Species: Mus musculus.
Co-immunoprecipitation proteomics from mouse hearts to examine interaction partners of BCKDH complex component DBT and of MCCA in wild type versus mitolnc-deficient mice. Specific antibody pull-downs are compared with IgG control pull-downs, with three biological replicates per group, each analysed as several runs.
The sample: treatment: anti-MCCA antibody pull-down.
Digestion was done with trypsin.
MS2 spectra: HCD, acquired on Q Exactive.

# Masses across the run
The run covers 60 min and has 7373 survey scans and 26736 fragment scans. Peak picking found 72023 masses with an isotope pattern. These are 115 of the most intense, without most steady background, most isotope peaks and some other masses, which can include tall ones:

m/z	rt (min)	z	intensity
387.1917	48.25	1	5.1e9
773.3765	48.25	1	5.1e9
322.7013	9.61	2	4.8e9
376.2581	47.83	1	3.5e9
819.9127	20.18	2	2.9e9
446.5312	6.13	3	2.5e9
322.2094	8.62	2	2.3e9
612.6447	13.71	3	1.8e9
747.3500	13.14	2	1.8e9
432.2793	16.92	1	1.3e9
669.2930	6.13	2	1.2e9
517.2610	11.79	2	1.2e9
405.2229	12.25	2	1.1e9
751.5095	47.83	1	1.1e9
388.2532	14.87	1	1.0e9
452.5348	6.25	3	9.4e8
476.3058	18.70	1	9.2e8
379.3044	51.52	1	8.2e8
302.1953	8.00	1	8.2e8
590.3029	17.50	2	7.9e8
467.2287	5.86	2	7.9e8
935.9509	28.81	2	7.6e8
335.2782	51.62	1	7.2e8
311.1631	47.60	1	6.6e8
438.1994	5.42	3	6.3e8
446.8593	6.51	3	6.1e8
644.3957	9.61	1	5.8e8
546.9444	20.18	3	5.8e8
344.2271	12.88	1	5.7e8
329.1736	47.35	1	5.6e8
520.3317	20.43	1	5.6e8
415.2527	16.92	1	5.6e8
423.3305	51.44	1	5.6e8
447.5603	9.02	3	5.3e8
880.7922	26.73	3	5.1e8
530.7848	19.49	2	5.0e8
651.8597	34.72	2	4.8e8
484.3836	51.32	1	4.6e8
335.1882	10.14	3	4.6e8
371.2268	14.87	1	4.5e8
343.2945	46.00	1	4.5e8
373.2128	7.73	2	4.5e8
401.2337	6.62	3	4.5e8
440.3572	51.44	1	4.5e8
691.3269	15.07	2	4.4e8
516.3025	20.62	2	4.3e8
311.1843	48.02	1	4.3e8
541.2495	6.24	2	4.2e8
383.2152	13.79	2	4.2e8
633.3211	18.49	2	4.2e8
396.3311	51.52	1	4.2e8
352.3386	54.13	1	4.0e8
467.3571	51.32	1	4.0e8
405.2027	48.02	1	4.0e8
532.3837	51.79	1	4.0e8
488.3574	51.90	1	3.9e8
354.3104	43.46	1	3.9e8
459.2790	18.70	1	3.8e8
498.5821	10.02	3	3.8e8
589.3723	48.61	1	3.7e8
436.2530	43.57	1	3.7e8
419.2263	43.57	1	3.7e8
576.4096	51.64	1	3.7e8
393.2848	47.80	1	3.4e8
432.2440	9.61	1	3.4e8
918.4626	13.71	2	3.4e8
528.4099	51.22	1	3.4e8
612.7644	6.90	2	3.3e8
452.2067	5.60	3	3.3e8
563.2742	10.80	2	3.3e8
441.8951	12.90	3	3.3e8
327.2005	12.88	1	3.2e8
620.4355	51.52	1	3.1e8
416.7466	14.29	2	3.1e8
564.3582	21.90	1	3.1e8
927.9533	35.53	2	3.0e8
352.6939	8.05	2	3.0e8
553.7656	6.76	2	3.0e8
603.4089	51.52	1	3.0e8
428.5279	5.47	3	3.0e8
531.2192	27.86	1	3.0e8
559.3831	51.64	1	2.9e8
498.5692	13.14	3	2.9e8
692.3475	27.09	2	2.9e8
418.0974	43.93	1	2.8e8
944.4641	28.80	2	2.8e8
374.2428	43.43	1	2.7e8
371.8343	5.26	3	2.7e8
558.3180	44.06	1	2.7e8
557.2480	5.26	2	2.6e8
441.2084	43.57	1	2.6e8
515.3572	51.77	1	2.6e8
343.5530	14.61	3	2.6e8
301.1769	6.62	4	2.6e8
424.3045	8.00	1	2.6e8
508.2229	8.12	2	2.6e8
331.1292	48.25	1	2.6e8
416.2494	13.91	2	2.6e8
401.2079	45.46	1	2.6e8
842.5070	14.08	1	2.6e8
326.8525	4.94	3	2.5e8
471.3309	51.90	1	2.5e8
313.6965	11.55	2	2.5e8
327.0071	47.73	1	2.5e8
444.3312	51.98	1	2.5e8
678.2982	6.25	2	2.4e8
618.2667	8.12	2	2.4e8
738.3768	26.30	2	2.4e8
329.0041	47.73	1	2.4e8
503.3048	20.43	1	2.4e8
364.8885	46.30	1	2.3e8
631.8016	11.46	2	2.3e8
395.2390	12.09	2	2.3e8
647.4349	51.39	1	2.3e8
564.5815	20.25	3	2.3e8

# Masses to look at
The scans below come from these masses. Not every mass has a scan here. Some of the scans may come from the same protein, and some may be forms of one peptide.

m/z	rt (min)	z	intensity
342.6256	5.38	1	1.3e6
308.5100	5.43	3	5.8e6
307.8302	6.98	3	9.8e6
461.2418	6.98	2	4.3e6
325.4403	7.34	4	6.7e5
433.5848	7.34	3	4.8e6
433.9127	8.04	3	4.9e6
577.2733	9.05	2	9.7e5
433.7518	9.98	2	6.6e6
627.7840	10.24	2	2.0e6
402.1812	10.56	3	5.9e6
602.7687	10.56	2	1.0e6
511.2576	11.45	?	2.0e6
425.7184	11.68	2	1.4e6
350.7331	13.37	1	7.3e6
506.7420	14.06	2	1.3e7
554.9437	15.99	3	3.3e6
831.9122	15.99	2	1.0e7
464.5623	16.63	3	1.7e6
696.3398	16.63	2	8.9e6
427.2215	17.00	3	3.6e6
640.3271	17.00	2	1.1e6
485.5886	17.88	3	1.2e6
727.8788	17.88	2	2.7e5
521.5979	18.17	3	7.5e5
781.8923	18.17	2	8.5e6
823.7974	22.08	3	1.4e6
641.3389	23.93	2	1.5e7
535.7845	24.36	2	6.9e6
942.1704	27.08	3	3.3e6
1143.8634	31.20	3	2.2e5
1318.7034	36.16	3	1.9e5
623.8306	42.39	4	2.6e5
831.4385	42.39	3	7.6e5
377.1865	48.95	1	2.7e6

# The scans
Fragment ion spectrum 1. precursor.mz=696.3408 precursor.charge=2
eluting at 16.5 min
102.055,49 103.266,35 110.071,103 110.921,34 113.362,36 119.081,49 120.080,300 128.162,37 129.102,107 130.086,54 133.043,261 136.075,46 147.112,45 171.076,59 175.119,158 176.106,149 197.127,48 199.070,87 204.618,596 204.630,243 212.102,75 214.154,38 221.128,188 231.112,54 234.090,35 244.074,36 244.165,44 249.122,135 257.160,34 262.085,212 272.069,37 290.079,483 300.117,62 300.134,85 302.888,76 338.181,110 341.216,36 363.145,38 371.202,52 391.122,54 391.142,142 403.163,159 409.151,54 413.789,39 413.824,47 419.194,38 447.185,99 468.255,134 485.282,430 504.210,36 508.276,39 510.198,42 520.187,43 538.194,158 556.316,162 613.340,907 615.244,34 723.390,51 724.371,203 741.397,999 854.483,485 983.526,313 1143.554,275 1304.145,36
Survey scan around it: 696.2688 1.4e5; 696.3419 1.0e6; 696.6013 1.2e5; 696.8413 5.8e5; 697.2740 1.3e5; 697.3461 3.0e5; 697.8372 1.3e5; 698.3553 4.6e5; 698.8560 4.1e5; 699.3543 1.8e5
Fragment annotation: 102.055 (immonium E), 120.080 (immonium F), 133.043 (immonium C(cam)), 175.119 (y1), 212.102 (internal PN), 221.128 (a2), 231.112 (b2-H2O), 234.090 (internal TC[+57.0215]-CO), 244.074 (internal TC[+57.0215]-H2O), 249.122 (b2), 257.160 (y2-NH3), 262.085 (internal TC[+57.0215]), 272.069 (internal C[+57.0215]E-H2O), 290.079 (internal C[+57.0215]E), 371.202 (y7++), 391.142 (b3-H2O), 403.163 (internal C[+57.0215]EI), 409.151 (b3), 468.255 (y4-NH3), 485.282 (y4), 504.210 (internal TC[+57.0215]EI), 510.198 (a4), 520.187 (b4-H2O), 538.194 (b4), 556.316 (y5), 613.340 (y6), 724.371 (y7-NH3), 741.397 (y7), 854.483 (y8), 983.526 (y9), 1143.554 (y10)
First choice: FTC[+57.0215]EIQGAPNVR - confident
From: Titin (Ttn, A2ASS6)

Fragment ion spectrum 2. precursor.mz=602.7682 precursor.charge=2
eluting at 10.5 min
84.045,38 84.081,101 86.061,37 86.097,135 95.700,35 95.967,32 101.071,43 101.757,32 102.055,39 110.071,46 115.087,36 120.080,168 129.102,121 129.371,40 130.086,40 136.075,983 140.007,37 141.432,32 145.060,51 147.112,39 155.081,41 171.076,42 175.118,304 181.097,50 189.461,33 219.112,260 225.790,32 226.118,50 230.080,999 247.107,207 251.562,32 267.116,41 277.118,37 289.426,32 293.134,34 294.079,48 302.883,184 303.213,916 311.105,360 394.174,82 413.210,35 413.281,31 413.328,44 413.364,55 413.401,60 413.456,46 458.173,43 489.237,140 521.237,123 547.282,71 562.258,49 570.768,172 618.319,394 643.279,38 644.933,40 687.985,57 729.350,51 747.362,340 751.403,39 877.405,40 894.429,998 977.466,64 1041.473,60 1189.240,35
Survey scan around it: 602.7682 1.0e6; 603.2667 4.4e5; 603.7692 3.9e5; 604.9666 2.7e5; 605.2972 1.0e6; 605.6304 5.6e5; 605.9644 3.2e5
Fragment annotation: 84.045 (immonium E-H2O), 84.081 (immonium K-NH3), 102.055 (immonium E), 120.080 (immonium F), 136.075 (immonium Y), 175.118 (y1), 247.107 (b2-CH4SO), 277.118 (internal FE), 303.213 (y2), 311.105 (b2), 394.174 (b3-CH4SO), 458.173 (b3), 489.237 (y8-CH4SO++), 521.237 (y8++), 547.282 (y4), 570.768 (prec-CH4SO++), 618.319 (y5), 729.350 (y6-H2O), 747.362 (y6), 877.405 (y7-NH3), 894.429 (y7), 977.466 (y8-CH4SO), 1041.473 (y8)
First choice: YM[+15.9949]FEAEDKR - confident
From: Titin (Ttn, A2ASS6)

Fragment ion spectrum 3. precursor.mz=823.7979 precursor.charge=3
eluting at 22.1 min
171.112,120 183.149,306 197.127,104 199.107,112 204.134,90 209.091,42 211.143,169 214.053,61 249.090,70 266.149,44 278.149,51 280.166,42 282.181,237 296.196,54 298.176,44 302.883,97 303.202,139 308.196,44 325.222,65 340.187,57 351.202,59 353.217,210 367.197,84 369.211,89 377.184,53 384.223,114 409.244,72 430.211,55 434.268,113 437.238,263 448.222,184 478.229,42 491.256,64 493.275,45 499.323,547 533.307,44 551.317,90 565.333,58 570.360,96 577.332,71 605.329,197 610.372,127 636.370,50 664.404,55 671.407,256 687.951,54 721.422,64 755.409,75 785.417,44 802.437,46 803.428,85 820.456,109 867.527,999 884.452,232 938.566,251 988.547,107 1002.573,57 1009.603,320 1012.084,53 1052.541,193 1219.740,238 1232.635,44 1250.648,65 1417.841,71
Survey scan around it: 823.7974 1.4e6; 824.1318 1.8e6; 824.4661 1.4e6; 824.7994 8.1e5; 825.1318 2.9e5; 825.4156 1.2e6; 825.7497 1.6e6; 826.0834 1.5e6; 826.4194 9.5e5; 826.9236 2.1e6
Fragment annotation: 171.112 (internal PT-CO), 183.149 (internal PI-CO), 197.127 (internal PV), 199.107 (internal PT), 204.134 (y2), 211.143 (internal PI), 249.090 (b2), 266.149 (internal APP), 280.166 (internal PVT-H2O), 282.181 (internal PIA), 296.196 (internal PVV), 298.176 (internal PVT), 303.202 (y3), 308.196 (internal PPI), 340.187 (internal PIE), 353.217 (internal PIAA), 367.197 (internal PAPT), 369.211 (internal APVT), 377.184 (b3), 384.223 (b4-CH4SO), 409.244 (internal PTPI), 430.211 (b4-H2O), 434.268 (y9++), 437.238 (internal PPIE), 448.222 (b4), 491.256 (b9++), 499.323 (y5), 551.317 (internal PTPIAA), 565.333 (internal PVTAPV), 570.360 (y6), 577.332 (internal PAPTPI), 605.329 (internal PPIEPA), 610.372 (y13++), 671.407 (y7), 755.409 (b7), 820.456 (b8-CH4SO), 867.527 (y9), 884.452 (b8), 938.566 (y10), 988.547 (b10-CH4SO), 1002.573 (y21-H2O++), 1009.603 (y11), 1052.541 (b10), 1219.740 (y13), 1232.635 (b12-H2O), 1250.648 (b12), 1417.841 (y15)
First choice: TM[+15.9949]KAPPIEPAPTPIAAPVTAPVVGK - confident
From: Titin (Ttn, A2ASS6)

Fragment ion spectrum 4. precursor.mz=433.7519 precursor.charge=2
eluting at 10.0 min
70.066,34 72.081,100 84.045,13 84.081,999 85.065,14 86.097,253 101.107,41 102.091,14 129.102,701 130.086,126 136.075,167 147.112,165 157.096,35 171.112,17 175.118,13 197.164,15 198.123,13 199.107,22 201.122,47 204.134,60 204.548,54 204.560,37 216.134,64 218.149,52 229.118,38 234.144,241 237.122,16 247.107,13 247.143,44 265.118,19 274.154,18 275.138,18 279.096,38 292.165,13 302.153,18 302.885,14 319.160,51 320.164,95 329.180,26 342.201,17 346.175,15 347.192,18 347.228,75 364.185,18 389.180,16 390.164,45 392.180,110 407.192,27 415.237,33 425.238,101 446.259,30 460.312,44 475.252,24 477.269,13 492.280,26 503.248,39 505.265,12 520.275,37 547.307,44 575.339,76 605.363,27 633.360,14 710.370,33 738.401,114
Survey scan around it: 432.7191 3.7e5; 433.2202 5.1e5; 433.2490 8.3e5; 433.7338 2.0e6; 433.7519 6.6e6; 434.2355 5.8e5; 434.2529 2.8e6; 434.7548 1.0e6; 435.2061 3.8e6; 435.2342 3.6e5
Fragment annotation: 84.081 (immonium K-NH3), 86.097 (immonium L/I), 101.107 (a1), 129.102 (y1-H2O), 130.086 (y1-NH3), 136.075 (immonium Y), 147.112 (y1), 216.134 (y2-H2O), 234.144 (y2), 274.154 (b2-H2O), 275.138 (b2-NH3), 292.165 (b2), 342.201 (internal DII), 347.228 (y3), 389.180 (b3-H2O), 390.164 (b3-NH3), 392.180 (internal YDI), 407.192 (b3), 425.238 (prec-NH3++), 460.312 (y4), 492.280 (a4), 503.248 (b4-NH3), 505.265 (internal YDII), 520.275 (b4), 575.339 (y5), 605.363 (a5), 633.360 (b5), 738.401 (y6)
First choice: KYDIISK - confident
From: Titin (Ttn, A2ASS6)
Another precursor seems to contribute: GVYTVEAK, 2+, precursor 433.73. Ions: 157.096 (b2), 218.149 (y2), 347.192 (y3), 446.259 (y4), 547.307 (y5), 710.370 (y6)

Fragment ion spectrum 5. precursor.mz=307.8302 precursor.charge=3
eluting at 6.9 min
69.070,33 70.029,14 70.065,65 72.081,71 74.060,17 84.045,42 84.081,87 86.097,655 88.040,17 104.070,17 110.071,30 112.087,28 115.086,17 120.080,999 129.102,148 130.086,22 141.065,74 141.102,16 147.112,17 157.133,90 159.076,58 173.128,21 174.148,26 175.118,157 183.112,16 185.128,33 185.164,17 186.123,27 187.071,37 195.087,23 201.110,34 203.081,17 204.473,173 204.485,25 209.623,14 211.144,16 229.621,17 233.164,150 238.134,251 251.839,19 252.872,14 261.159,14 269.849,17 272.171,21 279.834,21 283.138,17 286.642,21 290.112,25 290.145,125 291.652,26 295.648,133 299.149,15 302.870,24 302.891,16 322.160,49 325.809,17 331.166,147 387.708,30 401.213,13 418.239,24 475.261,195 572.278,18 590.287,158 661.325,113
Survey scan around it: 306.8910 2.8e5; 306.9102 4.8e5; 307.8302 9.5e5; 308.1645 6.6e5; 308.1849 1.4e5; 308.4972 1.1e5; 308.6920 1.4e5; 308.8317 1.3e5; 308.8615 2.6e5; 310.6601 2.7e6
Fragment annotation: 84.081 (immonium K-NH3), 86.097 (immonium L/I), 88.040 (immonium D), 112.087 (immonium R-NH3), 120.080 (immonium F), 157.133 (internal IA-CO), 159.076 (internal AD-CO), 175.118 (y1), 185.128 (internal IA), 186.123 (internal GK), 187.071 (internal AD), 201.110 (y3-NH3++), 209.623 (y3++), 229.621 (y4-NH3++), 233.164 (a2), 238.134 (y4++), 261.159 (b2), 286.642 (y5-H2O++), 290.145 (y2), 295.648 (y5++), 322.160 (y6-H2O++), 331.166 (y6++), 387.708 (y7++), 401.213 (y3-NH3), 418.239 (y3), 475.261 (y4), 572.278 (y5-H2O), 590.287 (y5), 661.325 (y6)
First choice: FIADGKDR - confident
From: Titin (Ttn, A2ASS6)

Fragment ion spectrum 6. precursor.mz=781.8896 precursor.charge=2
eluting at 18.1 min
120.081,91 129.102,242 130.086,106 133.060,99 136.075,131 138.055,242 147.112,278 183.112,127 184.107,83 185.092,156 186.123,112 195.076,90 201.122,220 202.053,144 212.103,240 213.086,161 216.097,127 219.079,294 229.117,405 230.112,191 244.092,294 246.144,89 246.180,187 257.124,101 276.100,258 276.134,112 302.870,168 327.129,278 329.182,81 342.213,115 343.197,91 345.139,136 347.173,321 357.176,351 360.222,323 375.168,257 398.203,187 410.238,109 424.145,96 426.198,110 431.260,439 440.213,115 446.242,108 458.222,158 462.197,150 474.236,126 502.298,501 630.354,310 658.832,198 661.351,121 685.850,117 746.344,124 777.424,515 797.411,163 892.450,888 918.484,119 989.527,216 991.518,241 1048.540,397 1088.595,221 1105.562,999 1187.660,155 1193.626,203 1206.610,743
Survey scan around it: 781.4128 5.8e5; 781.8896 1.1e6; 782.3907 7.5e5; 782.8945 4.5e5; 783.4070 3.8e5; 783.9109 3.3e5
Fragment annotation: 120.081 (immonium F), 129.102 (y1-H2O), 130.086 (y1-NH3), 147.112 (y1), 201.122 (a2), 212.103 (internal QT-H2O), 216.097 (internal TGG), 229.117 (b2), 230.112 (internal QT), 244.092 (internal DQ), 246.180 (y2), 257.124 (internal AAN), 276.134 (internal FQ), 327.129 (internal DQT-H2O), 329.182 (a3), 342.213 (y3-H2O), 343.197 (y3-NH3), 345.139 (internal DQT), 347.173 (internal FQA), 357.176 (b3), 360.222 (y3), 431.260 (y4), 440.213 (b4-H2O), 458.222 (b4), 462.197 (internal DFQA), 502.298 (y5), 630.354 (y6), 658.832 (y13-H2O++), 777.424 (y7), 892.450 (y8), 991.518 (y9), 1048.540 (y10), 1105.562 (y11), 1206.610 (y12)
First choice: LDQTGGVDFQAANVK - confident
From: Titin (Ttn, A2ASS6)
Another precursor seems to contribute: AM[+15.9949]GVVVATGVNTEIGK, 2+, precursor 781.42. Ions: 219.079 (b2), 276.100 (b3), 375.168 (b4), 474.236 (b5), 661.351 (y6), 918.484 (y9), 989.527 (y10), 1088.595 (y11), 1187.660 (y12)

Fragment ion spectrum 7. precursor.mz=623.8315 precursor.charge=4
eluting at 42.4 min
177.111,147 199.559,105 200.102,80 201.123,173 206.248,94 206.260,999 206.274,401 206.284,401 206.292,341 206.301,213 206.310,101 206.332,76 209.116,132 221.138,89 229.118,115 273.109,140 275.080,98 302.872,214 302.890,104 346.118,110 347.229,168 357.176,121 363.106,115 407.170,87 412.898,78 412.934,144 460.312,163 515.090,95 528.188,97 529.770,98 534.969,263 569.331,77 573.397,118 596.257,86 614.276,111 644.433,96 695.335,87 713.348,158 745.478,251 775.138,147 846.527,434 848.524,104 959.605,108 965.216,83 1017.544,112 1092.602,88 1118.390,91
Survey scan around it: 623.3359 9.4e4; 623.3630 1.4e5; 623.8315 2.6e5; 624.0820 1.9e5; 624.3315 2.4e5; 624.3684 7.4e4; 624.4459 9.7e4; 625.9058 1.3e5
Fragment annotation: 201.123 (a2), 229.118 (b2), 346.118 (internal AC[+57.0215]N), 347.229 (y3), 357.176 (b3), 460.312 (y4), 573.397 (y5), 614.276 (b6), 644.433 (y6), 695.335 (b7-H2O), 713.348 (b7), 745.478 (y7), 846.527 (y8), 959.605 (y9)
First choice: LDQAGEVLYQAC[+57.0215]NAITTAILTVK - confident
From: Titin (Ttn, A2ASS6)

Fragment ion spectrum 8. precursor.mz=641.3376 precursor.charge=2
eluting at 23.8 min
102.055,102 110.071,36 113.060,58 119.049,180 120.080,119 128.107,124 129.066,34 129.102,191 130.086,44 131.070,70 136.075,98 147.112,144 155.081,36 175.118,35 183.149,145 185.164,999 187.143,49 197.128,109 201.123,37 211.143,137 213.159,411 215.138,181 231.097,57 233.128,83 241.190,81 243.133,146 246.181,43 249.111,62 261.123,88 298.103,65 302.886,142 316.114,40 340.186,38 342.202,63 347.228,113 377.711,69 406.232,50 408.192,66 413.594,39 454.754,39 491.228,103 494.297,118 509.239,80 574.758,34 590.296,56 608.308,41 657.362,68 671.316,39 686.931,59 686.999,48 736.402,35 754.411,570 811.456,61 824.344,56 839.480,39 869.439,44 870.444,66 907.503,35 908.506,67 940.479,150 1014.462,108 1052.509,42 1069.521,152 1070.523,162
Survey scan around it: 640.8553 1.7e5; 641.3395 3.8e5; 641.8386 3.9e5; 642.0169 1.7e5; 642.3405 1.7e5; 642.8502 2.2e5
Fragment annotation: 102.055 (immonium E), 120.080 (immonium F), 129.102 (y1-H2O), 130.086 (y1-NH3), 136.075 (immonium Y), 147.112 (y1), 185.164 (a2), 201.123 (internal TV), 213.159 (b2), 215.138 (internal LE-CO), 233.128 (internal PY-CO), 243.133 (internal LE), 246.181 (y2), 261.123 (internal PY), 298.103 (internal EAD-H2O), 316.114 (internal EAD), 342.202 (b3), 347.228 (y3), 377.711 (y6++), 408.192 (internal PYF), 494.297 (y4), 509.239 (internal PYFT), 608.308 (internal PYFTV), 657.362 (y5), 736.402 (y6-H2O), 754.411 (y6), 869.439 (y7), 940.479 (y8), 1069.521 (y9), 1070.523 (y9 iso1)
First choice: VLEADPYFTVK - confident
From: Titin (Ttn, A2ASS6)

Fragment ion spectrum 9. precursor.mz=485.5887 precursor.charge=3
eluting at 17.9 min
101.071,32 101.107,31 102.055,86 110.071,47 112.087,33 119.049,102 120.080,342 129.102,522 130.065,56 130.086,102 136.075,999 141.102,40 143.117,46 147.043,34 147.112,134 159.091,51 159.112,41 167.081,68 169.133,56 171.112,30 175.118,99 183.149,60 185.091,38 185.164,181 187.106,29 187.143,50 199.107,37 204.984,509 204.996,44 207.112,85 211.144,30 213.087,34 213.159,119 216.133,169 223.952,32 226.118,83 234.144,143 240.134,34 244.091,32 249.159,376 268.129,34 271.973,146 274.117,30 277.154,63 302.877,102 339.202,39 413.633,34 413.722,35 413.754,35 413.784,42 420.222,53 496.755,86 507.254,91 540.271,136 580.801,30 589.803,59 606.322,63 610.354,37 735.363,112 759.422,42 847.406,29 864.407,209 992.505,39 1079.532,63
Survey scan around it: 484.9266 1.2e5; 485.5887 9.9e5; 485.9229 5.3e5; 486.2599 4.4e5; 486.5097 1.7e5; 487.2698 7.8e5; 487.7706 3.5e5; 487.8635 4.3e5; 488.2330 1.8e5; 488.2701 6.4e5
Fragment annotation: 101.107 (immonium K), 102.055 (immonium E), 129.102 (y1-H2O), 130.086 (y1-NH3), 136.075 (immonium Y), 147.112 (y1), 159.091 (immonium W), 159.112 (internal VS-CO), 185.164 (internal LV-CO), 187.106 (internal VS), 213.159 (internal LV), 216.133 (y2-H2O), 234.144 (y2), 249.159 (a2), 274.117 (internal SW), 277.154 (b2), 420.222 (y3), 496.755 (y8++), 507.254 (y4), 540.271 (y9++), 580.801 (y10-H2O++), 589.803 (y10++), 606.322 (y5), 735.363 (y6), 864.407 (y7), 992.505 (y8), 1079.532 (y9)
First choice: YLVSKEEVSWSK - confident
From: Titin (Ttn, A2ASS6)

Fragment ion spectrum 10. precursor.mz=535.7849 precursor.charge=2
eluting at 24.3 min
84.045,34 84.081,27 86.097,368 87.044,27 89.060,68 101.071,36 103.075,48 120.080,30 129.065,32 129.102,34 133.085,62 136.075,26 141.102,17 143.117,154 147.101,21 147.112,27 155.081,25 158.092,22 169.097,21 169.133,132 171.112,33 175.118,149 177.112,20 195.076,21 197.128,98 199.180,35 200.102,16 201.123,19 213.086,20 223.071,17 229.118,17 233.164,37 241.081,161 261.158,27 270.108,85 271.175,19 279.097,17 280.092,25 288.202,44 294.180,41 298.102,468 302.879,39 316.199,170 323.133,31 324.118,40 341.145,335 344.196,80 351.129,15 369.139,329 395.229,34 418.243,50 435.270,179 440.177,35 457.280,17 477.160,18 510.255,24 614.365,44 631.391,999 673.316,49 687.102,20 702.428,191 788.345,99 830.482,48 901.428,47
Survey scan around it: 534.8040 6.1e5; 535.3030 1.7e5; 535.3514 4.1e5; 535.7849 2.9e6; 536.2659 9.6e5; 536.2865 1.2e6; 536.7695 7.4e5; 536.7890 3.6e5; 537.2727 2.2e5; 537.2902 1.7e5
Fragment annotation: 84.045 (a1), 86.097 (immonium L/I), 101.071 (immonium Q), 120.080 (immonium F), 129.065 (internal GA), 141.102 (internal AP-CO), 158.092 (y1-NH3), 169.097 (internal AP), 169.133 (internal PV-CO), 175.118 (y1), 197.128 (internal PV), 200.102 (internal GAA), 213.086 (a2), 223.071 (b2-H2O), 233.164 (internal FI-CO), 241.081 (b2), 261.158 (internal FI), 270.108 (a3), 271.175 (y2-NH3), 280.092 (b3-H2O), 288.202 (y2), 298.102 (b3), 316.199 (y5++), 341.145 (a4), 344.196 (internal PVF), 351.129 (b4-H2O), 369.139 (b4), 418.243 (y3-NH3), 435.270 (y3), 440.177 (b5), 457.280 (internal PVFI), 614.365 (y5-NH3), 631.391 (y5), 702.428 (y6), 830.482 (y8)
First choice: [-17.0265]-QEGAAPVFIR - confident
From: Titin (Ttn, A2ASS6)

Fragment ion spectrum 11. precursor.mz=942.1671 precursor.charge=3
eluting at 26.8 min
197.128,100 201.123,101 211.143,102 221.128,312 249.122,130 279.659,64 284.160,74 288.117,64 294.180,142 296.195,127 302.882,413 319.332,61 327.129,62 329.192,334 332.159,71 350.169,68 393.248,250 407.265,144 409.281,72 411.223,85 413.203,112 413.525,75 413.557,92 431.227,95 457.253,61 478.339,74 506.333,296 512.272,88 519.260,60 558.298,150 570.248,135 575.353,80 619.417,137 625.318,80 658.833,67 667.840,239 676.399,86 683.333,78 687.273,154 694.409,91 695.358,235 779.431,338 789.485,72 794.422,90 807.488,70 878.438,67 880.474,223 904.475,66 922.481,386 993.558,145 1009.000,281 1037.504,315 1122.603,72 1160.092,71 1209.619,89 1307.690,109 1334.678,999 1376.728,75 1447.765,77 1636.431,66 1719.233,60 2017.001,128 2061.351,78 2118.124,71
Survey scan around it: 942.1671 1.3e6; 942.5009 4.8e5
Fragment annotation: 197.128 (internal PV), 201.123 (internal LS), 211.143 (b2), 288.117 (internal TGE), 294.180 (internal PPV), 296.195 (internal PVV), 329.192 (y3), 393.248 (internal PPVV), 407.265 (b4), 409.281 (internal PVVL), 413.203 (internal PSID), 457.253 (y4), 478.339 (a5), 506.333 (b5), 519.260 (y10++), 558.298 (y5), 570.248 (internal PQGTGE), 619.417 (b6), 658.833 (y13-H2O++), 667.840 (y13++), 695.358 (y6), 789.485 (b8-H2O), 794.422 (y7), 807.488 (b8), 904.475 (y9-H2O), 922.481 (y9), 1009.000 (y20++), 1037.504 (y10), 1334.678 (y13), 1376.728 (b14), 1447.765 (y14), 2017.001 (y20)
First choice: LPPVVLSTPQGTGELPSIDGAVHTQPGR via the M+1 peak - leaning; LPPVVLSTPQ[+0.9840]GTGELPSIDGAVHTQPGR - doubtful
From: Titin (Ttn, A2ASS6)

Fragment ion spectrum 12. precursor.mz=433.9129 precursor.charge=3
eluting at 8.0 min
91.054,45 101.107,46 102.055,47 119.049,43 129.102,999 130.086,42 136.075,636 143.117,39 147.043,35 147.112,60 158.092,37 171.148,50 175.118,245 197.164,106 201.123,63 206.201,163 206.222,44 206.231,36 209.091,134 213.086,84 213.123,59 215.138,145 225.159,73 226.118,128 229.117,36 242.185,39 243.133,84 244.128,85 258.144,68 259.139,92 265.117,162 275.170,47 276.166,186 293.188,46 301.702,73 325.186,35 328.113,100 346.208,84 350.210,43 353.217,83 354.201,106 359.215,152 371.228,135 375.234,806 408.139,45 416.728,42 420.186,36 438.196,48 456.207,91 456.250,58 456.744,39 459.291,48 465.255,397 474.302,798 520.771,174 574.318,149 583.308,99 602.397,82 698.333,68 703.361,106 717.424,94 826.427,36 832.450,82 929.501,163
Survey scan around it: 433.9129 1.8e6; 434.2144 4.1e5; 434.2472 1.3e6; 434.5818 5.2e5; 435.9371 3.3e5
Fragment annotation: 101.107 (a1), 102.055 (immonium E), 158.092 (y1-NH3), 175.118 (y1), 201.123 (internal VT), 213.086 (internal PN[+0.9840]), 215.138 (internal LE-CO), 225.159 (b2-NH3), 242.185 (b2), 243.133 (internal LE), 244.128 (internal DK), 259.139 (y2-NH3), 276.166 (y2), 293.188 (y5-NH3++), 301.702 (y5++), 328.113 (internal PN[+0.9840]D), 350.210 (y6-H2O++), 353.217 (b3-H2O), 354.201 (b3-NH3), 359.215 (y6++), 371.228 (b3), 375.234 (y3), 416.728 (y7++), 456.207 (internal PN[+0.9840]DK), 456.250 (y8-H2O++), 456.744 (y8-NH3++), 465.255 (y8++), 474.302 (y4), 520.771 (y9-H2O++), 583.308 (b5), 602.397 (y5), 698.333 (b6), 717.424 (y6), 826.427 (b7), 832.450 (y7), 929.501 (y8)
First choice: KLEPN[+0.9840]DKVVTR - confident
From: Titin (Ttn, A2ASS6)

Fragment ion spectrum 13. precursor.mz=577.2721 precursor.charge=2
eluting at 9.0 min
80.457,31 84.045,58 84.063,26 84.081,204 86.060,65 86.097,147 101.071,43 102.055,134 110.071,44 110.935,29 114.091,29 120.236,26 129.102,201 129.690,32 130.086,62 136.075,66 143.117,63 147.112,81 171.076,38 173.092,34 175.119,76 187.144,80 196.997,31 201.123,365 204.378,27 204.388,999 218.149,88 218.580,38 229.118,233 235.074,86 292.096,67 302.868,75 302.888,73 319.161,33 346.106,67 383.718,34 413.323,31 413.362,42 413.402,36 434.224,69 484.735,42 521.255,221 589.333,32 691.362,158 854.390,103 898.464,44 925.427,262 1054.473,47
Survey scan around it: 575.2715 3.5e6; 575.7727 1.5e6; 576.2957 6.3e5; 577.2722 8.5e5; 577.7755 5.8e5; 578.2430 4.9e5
Fragment annotation: 84.045 (immonium E-H2O), 84.081 (immonium K-NH3), 86.097 (immonium L/I), 102.055 (immonium E), 129.102 (y1-H2O), 130.086 (y1-NH3), 147.112 (y1), 201.123 (a2), 218.149 (y2), 229.118 (b2), 292.096 (internal AM[+31.9898]G), 434.224 (y4), 521.255 (y5), 691.362 (y7), 854.390 (y8), 925.427 (y9), 1054.473 (y10)
First choice: VEAM[+31.9898]GISSEAK - fairly confident
From: Titin (Ttn, A2ASS6)

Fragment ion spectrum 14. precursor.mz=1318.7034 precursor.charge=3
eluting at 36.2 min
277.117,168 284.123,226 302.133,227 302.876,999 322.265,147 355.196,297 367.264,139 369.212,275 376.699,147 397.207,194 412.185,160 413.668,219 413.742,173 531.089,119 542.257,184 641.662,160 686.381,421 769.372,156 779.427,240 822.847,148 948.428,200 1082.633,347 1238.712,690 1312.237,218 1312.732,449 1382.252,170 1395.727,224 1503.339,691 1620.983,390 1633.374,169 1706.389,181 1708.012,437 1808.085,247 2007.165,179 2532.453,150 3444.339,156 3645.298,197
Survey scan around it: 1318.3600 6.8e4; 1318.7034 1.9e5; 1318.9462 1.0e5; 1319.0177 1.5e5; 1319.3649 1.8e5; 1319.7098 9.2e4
Fragment annotation: 284.123 (b3-H2O), 302.133 (b3), 355.196 (y3-H2O), 397.207 (b4-H2O), 948.428 (b8), 1082.633 (y10), 1238.712 (y25++), 1312.237 (y26++), 1312.732 (y26++ iso1), 1503.339 (y30++), 1620.983 (y15), 1708.012 (y16)
First choice: EATLQFEEPEGVFPGASSAAQVSPVTIKPLITLTAEPK via the M+1 peak - tentative
From: Titin (Ttn, A2ASS6), if the peptide is right

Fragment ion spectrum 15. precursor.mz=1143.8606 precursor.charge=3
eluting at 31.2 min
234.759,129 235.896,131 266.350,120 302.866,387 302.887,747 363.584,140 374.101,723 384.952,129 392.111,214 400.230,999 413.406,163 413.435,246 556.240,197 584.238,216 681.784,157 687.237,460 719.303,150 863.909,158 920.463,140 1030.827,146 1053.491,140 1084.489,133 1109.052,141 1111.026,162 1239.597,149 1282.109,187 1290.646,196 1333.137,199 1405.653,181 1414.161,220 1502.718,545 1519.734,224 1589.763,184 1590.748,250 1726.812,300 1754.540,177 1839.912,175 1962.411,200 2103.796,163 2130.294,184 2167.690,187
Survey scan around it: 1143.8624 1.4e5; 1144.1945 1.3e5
Fragment annotation: 374.101 (b3-H2O), 392.111 (b3), 400.230 (y3), 584.238 (b5-H2O), 863.909 (y16++), 920.463 (y17++), 1109.052 (y20++), 1282.109 (y23++), 1290.646 (y12), 1405.653 (y13), 1414.161 (y25++), 1502.718 (y14), 1589.763 (y15), 1726.812 (y16), 1839.912 (y17)
First choice: EDM[+15.9949]PLYTSVC[+57.0215]YTIIHSPDGSGTFIVNDPQR via the M+1 peak - fairly confident
From: Titin (Ttn, A2ASS6)

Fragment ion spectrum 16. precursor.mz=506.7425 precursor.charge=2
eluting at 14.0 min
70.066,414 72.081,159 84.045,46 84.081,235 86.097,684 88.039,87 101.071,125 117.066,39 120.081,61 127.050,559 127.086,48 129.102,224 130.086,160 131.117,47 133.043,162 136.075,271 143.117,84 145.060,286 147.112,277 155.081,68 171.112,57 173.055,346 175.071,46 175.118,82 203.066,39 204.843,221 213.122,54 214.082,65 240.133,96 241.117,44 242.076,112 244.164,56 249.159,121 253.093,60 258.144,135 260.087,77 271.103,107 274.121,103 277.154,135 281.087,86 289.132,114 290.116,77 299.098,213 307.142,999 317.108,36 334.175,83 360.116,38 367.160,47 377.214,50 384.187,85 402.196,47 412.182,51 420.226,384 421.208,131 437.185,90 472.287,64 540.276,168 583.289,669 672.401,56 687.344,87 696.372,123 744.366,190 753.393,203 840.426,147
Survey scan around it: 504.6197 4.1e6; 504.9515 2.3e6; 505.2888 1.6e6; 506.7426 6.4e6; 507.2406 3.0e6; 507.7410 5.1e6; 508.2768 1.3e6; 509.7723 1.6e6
Fragment annotation: 84.081 (immonium K-NH3), 86.097 (immonium L/I), 88.039 (immonium D), 129.102 (y1-H2O), 130.086 (y1-NH3), 133.043 (immonium C(cam)), 136.075 (immonium Y), 143.117 (internal GL-CO), 145.060 (a2), 147.112 (y1), 171.112 (internal GL), 173.055 (b2), 175.071 (internal DS-CO), 203.066 (internal DS), 240.133 (internal SGL-H2O), 242.076 (b3-H2O), 249.159 (internal LY-CO), 258.144 (internal SGL), 260.087 (b3), 274.121 (internal LC[+57.0215]), 277.154 (internal LY), 289.132 (y2-H2O), 290.116 (y2-NH3), 299.098 (b4-H2O), 307.142 (y2), 317.108 (b4), 334.175 (internal GLY), 412.182 (b5-H2O), 420.226 (y3), 421.208 (internal SGLY), 437.185 (internal YLC[+57.0215]), 583.289 (y4), 696.372 (y5), 753.393 (y6), 840.426 (y7)
First choice: GDSGLYLC[+57.0215]K - confident
From: Titin (Ttn, A2ASS6)

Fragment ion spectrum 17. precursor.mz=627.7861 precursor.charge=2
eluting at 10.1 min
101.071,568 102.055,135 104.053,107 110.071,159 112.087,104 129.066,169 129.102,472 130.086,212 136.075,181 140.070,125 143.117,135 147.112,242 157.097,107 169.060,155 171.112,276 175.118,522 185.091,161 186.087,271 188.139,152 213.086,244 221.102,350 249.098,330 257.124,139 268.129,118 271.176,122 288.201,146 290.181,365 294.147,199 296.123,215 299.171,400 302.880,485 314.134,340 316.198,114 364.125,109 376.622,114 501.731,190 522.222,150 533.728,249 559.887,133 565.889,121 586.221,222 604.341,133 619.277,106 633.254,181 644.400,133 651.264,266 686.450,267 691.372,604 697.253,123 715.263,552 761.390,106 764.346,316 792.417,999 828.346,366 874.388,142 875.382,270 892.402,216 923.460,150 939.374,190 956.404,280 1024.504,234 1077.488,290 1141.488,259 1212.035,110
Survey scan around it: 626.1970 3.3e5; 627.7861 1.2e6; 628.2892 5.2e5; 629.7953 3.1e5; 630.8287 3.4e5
Fragment annotation: 101.071 (immonium Q), 102.055 (immonium E), 104.053 (immonium M), 129.102 (y1-H2O), 130.086 (y1-NH3), 143.117 (a2), 147.112 (y1), 171.112 (b2), 271.176 (a3), 294.147 (y2), 299.171 (b3), 522.222 (y4-CH4SO), 533.728 (y8-H2O++), 586.221 (y4), 619.277 (prec-NH3++), 651.264 (y5-CH4SO), 697.253 (y5-H2O), 715.263 (y5), 764.346 (y6-CH4SO), 828.346 (y6), 892.402 (y7-CH4SO), 939.374 (y7-NH3), 956.404 (y7), 1077.488 (y9-CH4SO), 1141.488 (y9)
First choice: IGQQIEM[+31.9898]EM[+15.9949]K - fairly confident
From: Titin (Ttn, A2ASS6)

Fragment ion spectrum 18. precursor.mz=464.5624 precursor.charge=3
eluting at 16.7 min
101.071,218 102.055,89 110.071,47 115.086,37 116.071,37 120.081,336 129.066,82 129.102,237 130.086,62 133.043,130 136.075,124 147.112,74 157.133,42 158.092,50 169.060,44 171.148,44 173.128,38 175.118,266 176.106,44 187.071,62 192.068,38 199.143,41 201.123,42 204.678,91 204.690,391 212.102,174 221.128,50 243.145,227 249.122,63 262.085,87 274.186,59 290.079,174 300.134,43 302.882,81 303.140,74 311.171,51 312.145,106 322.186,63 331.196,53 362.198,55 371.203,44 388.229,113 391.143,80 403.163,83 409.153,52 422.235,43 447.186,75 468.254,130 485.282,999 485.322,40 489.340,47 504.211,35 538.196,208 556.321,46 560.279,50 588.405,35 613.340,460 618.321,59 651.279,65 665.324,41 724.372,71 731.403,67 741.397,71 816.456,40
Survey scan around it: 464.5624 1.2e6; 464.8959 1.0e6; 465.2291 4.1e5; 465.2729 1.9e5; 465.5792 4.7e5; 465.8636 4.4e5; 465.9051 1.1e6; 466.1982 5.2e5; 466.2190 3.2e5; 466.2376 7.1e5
The same neutral mass as scan 1, at another charge and at about the same time. Shared peaks include that scan's b3, b4, y1, y4, y5, y6, y7 and y7++.
Fragment annotation: 101.071 (immonium Q), 102.055 (immonium E), 120.081 (immonium F), 129.066 (internal GA), 133.043 (immonium C(cam)), 158.092 (y1-NH3), 175.118 (y1), 212.102 (internal PN), 221.128 (a2), 243.145 (y4++), 249.122 (b2), 262.085 (internal TC[+57.0215]), 274.186 (y2), 290.079 (internal C[+57.0215]E), 311.171 (internal PNV), 371.203 (y7++), 388.229 (y3), 391.143 (b3-H2O), 403.163 (internal C[+57.0215]EI), 409.153 (b3), 468.254 (y4-NH3), 485.282 (y4), 504.211 (internal TC[+57.0215]EI), 538.196 (b4), 556.321 (y5), 613.340 (y6), 651.279 (b5), 724.372 (y7-NH3), 741.397 (y7)
First choice: FTC[+57.0215]EIQGAPNVR - confident
From: Titin (Ttn, A2ASS6)

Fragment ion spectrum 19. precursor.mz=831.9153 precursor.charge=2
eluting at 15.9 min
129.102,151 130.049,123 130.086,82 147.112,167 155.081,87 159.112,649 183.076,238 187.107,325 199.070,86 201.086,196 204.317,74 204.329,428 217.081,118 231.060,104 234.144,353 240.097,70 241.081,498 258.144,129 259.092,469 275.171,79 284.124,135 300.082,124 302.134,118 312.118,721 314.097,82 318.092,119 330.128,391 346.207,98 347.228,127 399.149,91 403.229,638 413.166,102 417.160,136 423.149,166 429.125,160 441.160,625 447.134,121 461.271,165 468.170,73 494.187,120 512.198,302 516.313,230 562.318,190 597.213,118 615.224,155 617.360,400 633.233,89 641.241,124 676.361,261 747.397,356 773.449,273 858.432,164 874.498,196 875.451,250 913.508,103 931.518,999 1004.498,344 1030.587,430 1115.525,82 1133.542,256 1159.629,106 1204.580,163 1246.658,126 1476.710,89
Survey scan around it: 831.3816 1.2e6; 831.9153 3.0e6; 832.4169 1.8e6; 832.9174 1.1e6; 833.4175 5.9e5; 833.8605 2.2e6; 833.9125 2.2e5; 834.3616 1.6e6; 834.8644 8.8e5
Fragment annotation: 129.102 (y1-H2O), 130.086 (y1-NH3), 147.112 (y1), 159.112 (a2), 187.107 (b2), 199.070 (internal SE-H2O), 217.081 (internal SE), 231.060 (internal DD), 258.144 (y2-NH3), 275.171 (y2), 284.124 (b3-H2O), 300.082 (internal DDS-H2O), 302.134 (b3), 318.092 (internal DDS), 330.128 (internal VDD), 346.207 (y3), 399.149 (b4-H2O), 403.229 (y4), 417.160 (b4), 447.134 (internal DDSE), 516.313 (y5), 615.224 (b6-H2O), 617.360 (y6), 633.233 (b6), 773.449 (y8), 874.498 (y9), 913.508 (y10-H2O), 931.518 (y10), 1030.587 (y11), 1159.629 (y12), 1246.658 (y13), 1476.710 (y15)
First choice: SVDDSEVGTGVTIGAQK - confident
From: Titin (Ttn, A2ASS6)

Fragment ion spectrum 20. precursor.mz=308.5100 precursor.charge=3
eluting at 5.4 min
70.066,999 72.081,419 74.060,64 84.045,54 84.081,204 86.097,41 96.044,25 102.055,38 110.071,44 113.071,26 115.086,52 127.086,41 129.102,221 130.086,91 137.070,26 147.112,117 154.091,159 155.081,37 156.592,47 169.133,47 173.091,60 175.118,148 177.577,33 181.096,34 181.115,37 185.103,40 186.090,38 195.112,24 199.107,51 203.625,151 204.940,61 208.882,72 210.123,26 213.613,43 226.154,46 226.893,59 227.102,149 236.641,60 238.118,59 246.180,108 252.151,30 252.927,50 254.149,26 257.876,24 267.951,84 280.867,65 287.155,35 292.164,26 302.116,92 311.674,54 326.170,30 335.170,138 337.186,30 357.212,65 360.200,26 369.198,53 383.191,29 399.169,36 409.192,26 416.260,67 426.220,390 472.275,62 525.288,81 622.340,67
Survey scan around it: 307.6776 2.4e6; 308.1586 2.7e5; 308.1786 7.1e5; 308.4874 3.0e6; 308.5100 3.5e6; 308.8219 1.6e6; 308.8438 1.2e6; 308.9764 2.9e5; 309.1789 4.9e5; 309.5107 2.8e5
Fragment annotation: 70.066 (immonium P), 72.081 (immonium V), 74.060 (y1++), 84.045 (immonium E-H2O), 84.081 (immonium K-NH3), 102.055 (immonium E), 129.102 (y1-H2O), 130.086 (y1-NH3), 147.112 (y1), 226.154 (b2), 236.641 (y4++), 246.180 (y2), 326.170 (internal PEV), 357.212 (y3-H2O), 472.275 (y4)
First choice: PKPEPEVK - doubtful
From: Titin (Ttn, A2ASS6), if the peptide is right

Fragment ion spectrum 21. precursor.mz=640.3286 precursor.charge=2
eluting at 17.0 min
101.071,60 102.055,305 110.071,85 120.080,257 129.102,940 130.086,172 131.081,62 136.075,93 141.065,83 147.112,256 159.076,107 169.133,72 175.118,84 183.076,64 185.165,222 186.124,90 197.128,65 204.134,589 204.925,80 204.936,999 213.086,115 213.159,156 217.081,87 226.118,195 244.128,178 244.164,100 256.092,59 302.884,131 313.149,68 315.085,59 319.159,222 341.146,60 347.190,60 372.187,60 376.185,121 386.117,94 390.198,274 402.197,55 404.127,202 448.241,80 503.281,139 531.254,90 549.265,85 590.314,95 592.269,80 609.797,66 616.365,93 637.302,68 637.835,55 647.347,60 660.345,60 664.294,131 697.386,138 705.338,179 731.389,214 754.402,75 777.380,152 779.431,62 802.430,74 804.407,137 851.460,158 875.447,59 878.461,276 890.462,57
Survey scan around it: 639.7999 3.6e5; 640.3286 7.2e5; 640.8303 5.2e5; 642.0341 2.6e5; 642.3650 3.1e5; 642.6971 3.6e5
Fragment annotation: 120.080 (immonium F), 129.102 (y1-H2O), 130.086 (y1-NH3), 131.081 (a2), 141.065 (b2-H2O), 147.112 (y1), 159.076 (b2), 186.124 (y2-H2O), 204.134 (y2), 256.092 (b3-H2O), 319.159 (y3), 372.187 (y4-H2O), 376.185 (internal FDI), 390.198 (y4), 402.197 (b4), 503.281 (y5), 531.254 (b5-H2O), 549.265 (b5), 616.365 (y6), 664.294 (b6), 731.389 (y7), 777.380 (b7), 878.461 (y8), 890.462 (b8)
First choice: ASDKFDIIADGK - confident
From: Titin (Ttn, A2ASS6)

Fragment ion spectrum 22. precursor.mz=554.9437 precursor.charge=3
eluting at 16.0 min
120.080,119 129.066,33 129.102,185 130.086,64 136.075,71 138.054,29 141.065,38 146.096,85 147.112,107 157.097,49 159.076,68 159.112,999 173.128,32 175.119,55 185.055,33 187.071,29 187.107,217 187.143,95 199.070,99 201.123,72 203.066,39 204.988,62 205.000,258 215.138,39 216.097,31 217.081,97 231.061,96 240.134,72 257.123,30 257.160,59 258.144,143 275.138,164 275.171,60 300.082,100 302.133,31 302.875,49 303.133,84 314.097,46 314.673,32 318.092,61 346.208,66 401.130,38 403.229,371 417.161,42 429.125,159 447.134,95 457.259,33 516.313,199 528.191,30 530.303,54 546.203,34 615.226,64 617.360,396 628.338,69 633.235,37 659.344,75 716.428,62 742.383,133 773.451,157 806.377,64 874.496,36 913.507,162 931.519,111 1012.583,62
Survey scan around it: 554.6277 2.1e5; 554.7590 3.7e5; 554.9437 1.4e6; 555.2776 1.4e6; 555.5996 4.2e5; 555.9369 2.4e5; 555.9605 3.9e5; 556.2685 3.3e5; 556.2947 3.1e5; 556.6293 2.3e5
The same neutral mass as scan 19, in a different charge state and at about the same time. Shared peaks include that scan's y2, y3, y4, y5, y6, y8, y9 and y10.
Fragment annotation: 129.066 (internal GA), 129.102 (y1-H2O), 130.086 (y1-NH3), 141.065 (internal GT-H2O), 147.112 (y1), 157.097 (internal VG), 159.076 (internal GT), 159.112 (a2), 173.128 (internal VT-CO), 185.055 (internal DS-H2O), 187.107 (b2), 187.143 (internal TI-CO), 199.070 (internal SE-H2O), 201.123 (internal VT), 203.066 (internal DS), 215.138 (internal TI), 216.097 (internal GTG), 217.081 (internal SE), 231.061 (internal DD), 257.123 (internal GAQ), 257.160 (y2-H2O), 258.144 (y2-NH3), 275.171 (y2), 300.082 (internal DDS-H2O), 302.133 (b3), 318.092 (internal DDS), 346.208 (y3), 403.229 (y4), 417.161 (b4), 447.134 (internal DDSE), 457.259 (y10-H2O++), 516.313 (y5), 615.226 (b6-H2O), 617.360 (y6), 633.235 (b6), 716.428 (y7), 773.451 (y8), 874.496 (y9), 913.507 (y10-H2O), 931.519 (y10), 1012.583 (y11-H2O)
First choice: SVDDSEVGTGVTIGAQK - confident
From: Titin (Ttn, A2ASS6)

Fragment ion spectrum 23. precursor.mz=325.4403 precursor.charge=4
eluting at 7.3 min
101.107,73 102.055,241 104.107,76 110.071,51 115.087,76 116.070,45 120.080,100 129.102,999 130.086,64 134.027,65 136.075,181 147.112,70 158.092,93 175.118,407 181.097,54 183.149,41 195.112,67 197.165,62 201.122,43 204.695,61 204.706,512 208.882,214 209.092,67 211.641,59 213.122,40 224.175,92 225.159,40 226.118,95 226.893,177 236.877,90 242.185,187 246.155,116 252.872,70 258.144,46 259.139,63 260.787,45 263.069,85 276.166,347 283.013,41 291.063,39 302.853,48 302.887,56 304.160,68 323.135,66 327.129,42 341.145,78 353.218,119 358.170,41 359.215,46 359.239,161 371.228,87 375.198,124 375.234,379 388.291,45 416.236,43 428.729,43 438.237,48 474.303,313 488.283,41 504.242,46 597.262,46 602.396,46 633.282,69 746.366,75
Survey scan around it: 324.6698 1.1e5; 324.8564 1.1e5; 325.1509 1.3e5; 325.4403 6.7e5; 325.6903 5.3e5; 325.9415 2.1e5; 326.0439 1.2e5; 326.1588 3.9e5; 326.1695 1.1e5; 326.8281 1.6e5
Compared with scan 12, the neutral mass is about 0.98 Da lighter. Recurring here: scan 12's b2, b3, y1, y2, y3, y4, y5 and y6++. Moved by the same mass, divided by the ion's charge: scan 12's y7++ to 416.236.
Fragment annotation: 101.107 (a1), 102.055 (immonium E), 158.092 (y1-NH3), 175.118 (y1), 224.175 (b2-H2O), 225.159 (b2-NH3), 242.185 (b2), 259.139 (y2-NH3), 276.166 (y2), 323.135 (internal EPN-H2O), 327.129 (internal PND), 341.145 (internal EPN), 353.218 (b3-H2O), 358.170 (internal NDK), 359.215 (y6++), 371.228 (b3), 375.234 (y3), 416.236 (y7++), 474.303 (y4), 602.396 (y5)
First choice: KLEPNDKVVTR - confident
From: Titin (Ttn, A2ASS6)

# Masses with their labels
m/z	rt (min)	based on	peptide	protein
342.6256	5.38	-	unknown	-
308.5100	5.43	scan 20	PKPEPEVK (only a guess)	Ttn, if the peptide is right
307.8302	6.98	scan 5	FIADGKDR	Ttn
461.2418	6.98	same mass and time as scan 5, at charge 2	FIADGKDR	Ttn
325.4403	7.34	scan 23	KLEPNDKVVTR	Ttn
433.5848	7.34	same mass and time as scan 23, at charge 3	KLEPNDKVVTR	Ttn
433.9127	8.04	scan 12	KLEPN[+0.9840]DKVVTR	Ttn
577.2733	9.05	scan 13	VEAM[+31.9898]GISSEAK	Ttn
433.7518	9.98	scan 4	KYDIISK	Ttn
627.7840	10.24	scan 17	IGQQIEM[+31.9898]EM[+15.9949]K	Ttn
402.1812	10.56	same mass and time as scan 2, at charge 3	YM[+15.9949]FEAEDKR	Ttn
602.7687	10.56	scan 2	YM[+15.9949]FEAEDKR	Ttn
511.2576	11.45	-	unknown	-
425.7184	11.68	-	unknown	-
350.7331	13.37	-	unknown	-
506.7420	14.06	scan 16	GDSGLYLC[+57.0215]K	Ttn
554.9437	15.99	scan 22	SVDDSEVGTGVTIGAQK	Ttn
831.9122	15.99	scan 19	SVDDSEVGTGVTIGAQK	Ttn
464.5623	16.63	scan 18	FTC[+57.0215]EIQGAPNVR	Ttn
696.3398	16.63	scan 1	FTC[+57.0215]EIQGAPNVR	Ttn
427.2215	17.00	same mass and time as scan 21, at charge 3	ASDKFDIIADGK	Ttn
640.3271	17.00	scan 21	ASDKFDIIADGK	Ttn
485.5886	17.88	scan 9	YLVSKEEVSWSK	Ttn
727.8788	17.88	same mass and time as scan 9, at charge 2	YLVSKEEVSWSK	Ttn
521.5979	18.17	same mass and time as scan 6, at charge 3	LDQTGGVDFQAANVK	Ttn
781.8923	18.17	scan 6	LDQTGGVDFQAANVK	Ttn
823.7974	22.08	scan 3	TM[+15.9949]KAPPIEPAPTPIAAPVTAPVVGK	Ttn
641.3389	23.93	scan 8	VLEADPYFTVK	Ttn
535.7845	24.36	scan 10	[-17.0265]-QEGAAPVFIR	Ttn
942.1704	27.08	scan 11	LPPVVLSTPQGTGELPSIDGAVHTQPGR via the M+1 peak (uncertain)	Ttn
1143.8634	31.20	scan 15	EDM[+15.9949]PLYTSVC[+57.0215]YTIIHSPDGSGTFIVNDPQR via the M+1 peak	Ttn
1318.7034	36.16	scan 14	EATLQFEEPEGVFPGASSAAQVSPVTIKPLITLTAEPK via the M+1 peak (uncertain)	Ttn, if the peptide is right
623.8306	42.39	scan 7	LDQAGEVLYQAC[+57.0215]NAITTAILTVK	Ttn
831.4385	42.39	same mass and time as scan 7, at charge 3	LDQAGEVLYQAC[+57.0215]NAITTAILTVK	Ttn
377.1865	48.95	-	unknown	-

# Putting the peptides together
- Scans 1, 2, 3, 4, 5, 6, 7, 8, 9, 10, 11, 12, 13, 15, 16, 17, 18, 19, 21, 22 and 23: 18 peptides of Titin (Ttn, A2ASS6). These scans cover residues 3450-3459, 3504-3513, 3661-3699, 3784-3828, 4192-4203, 4363-4374, 12821-12845, 12955-12962, 13249-13271, 13315-13326, 13447-13457, 13698-13706, 13789-13799, 13959-13973, 14023-14033 and 14207-14213 of its 35213 residues. Scans 14 and 20 may belong here too.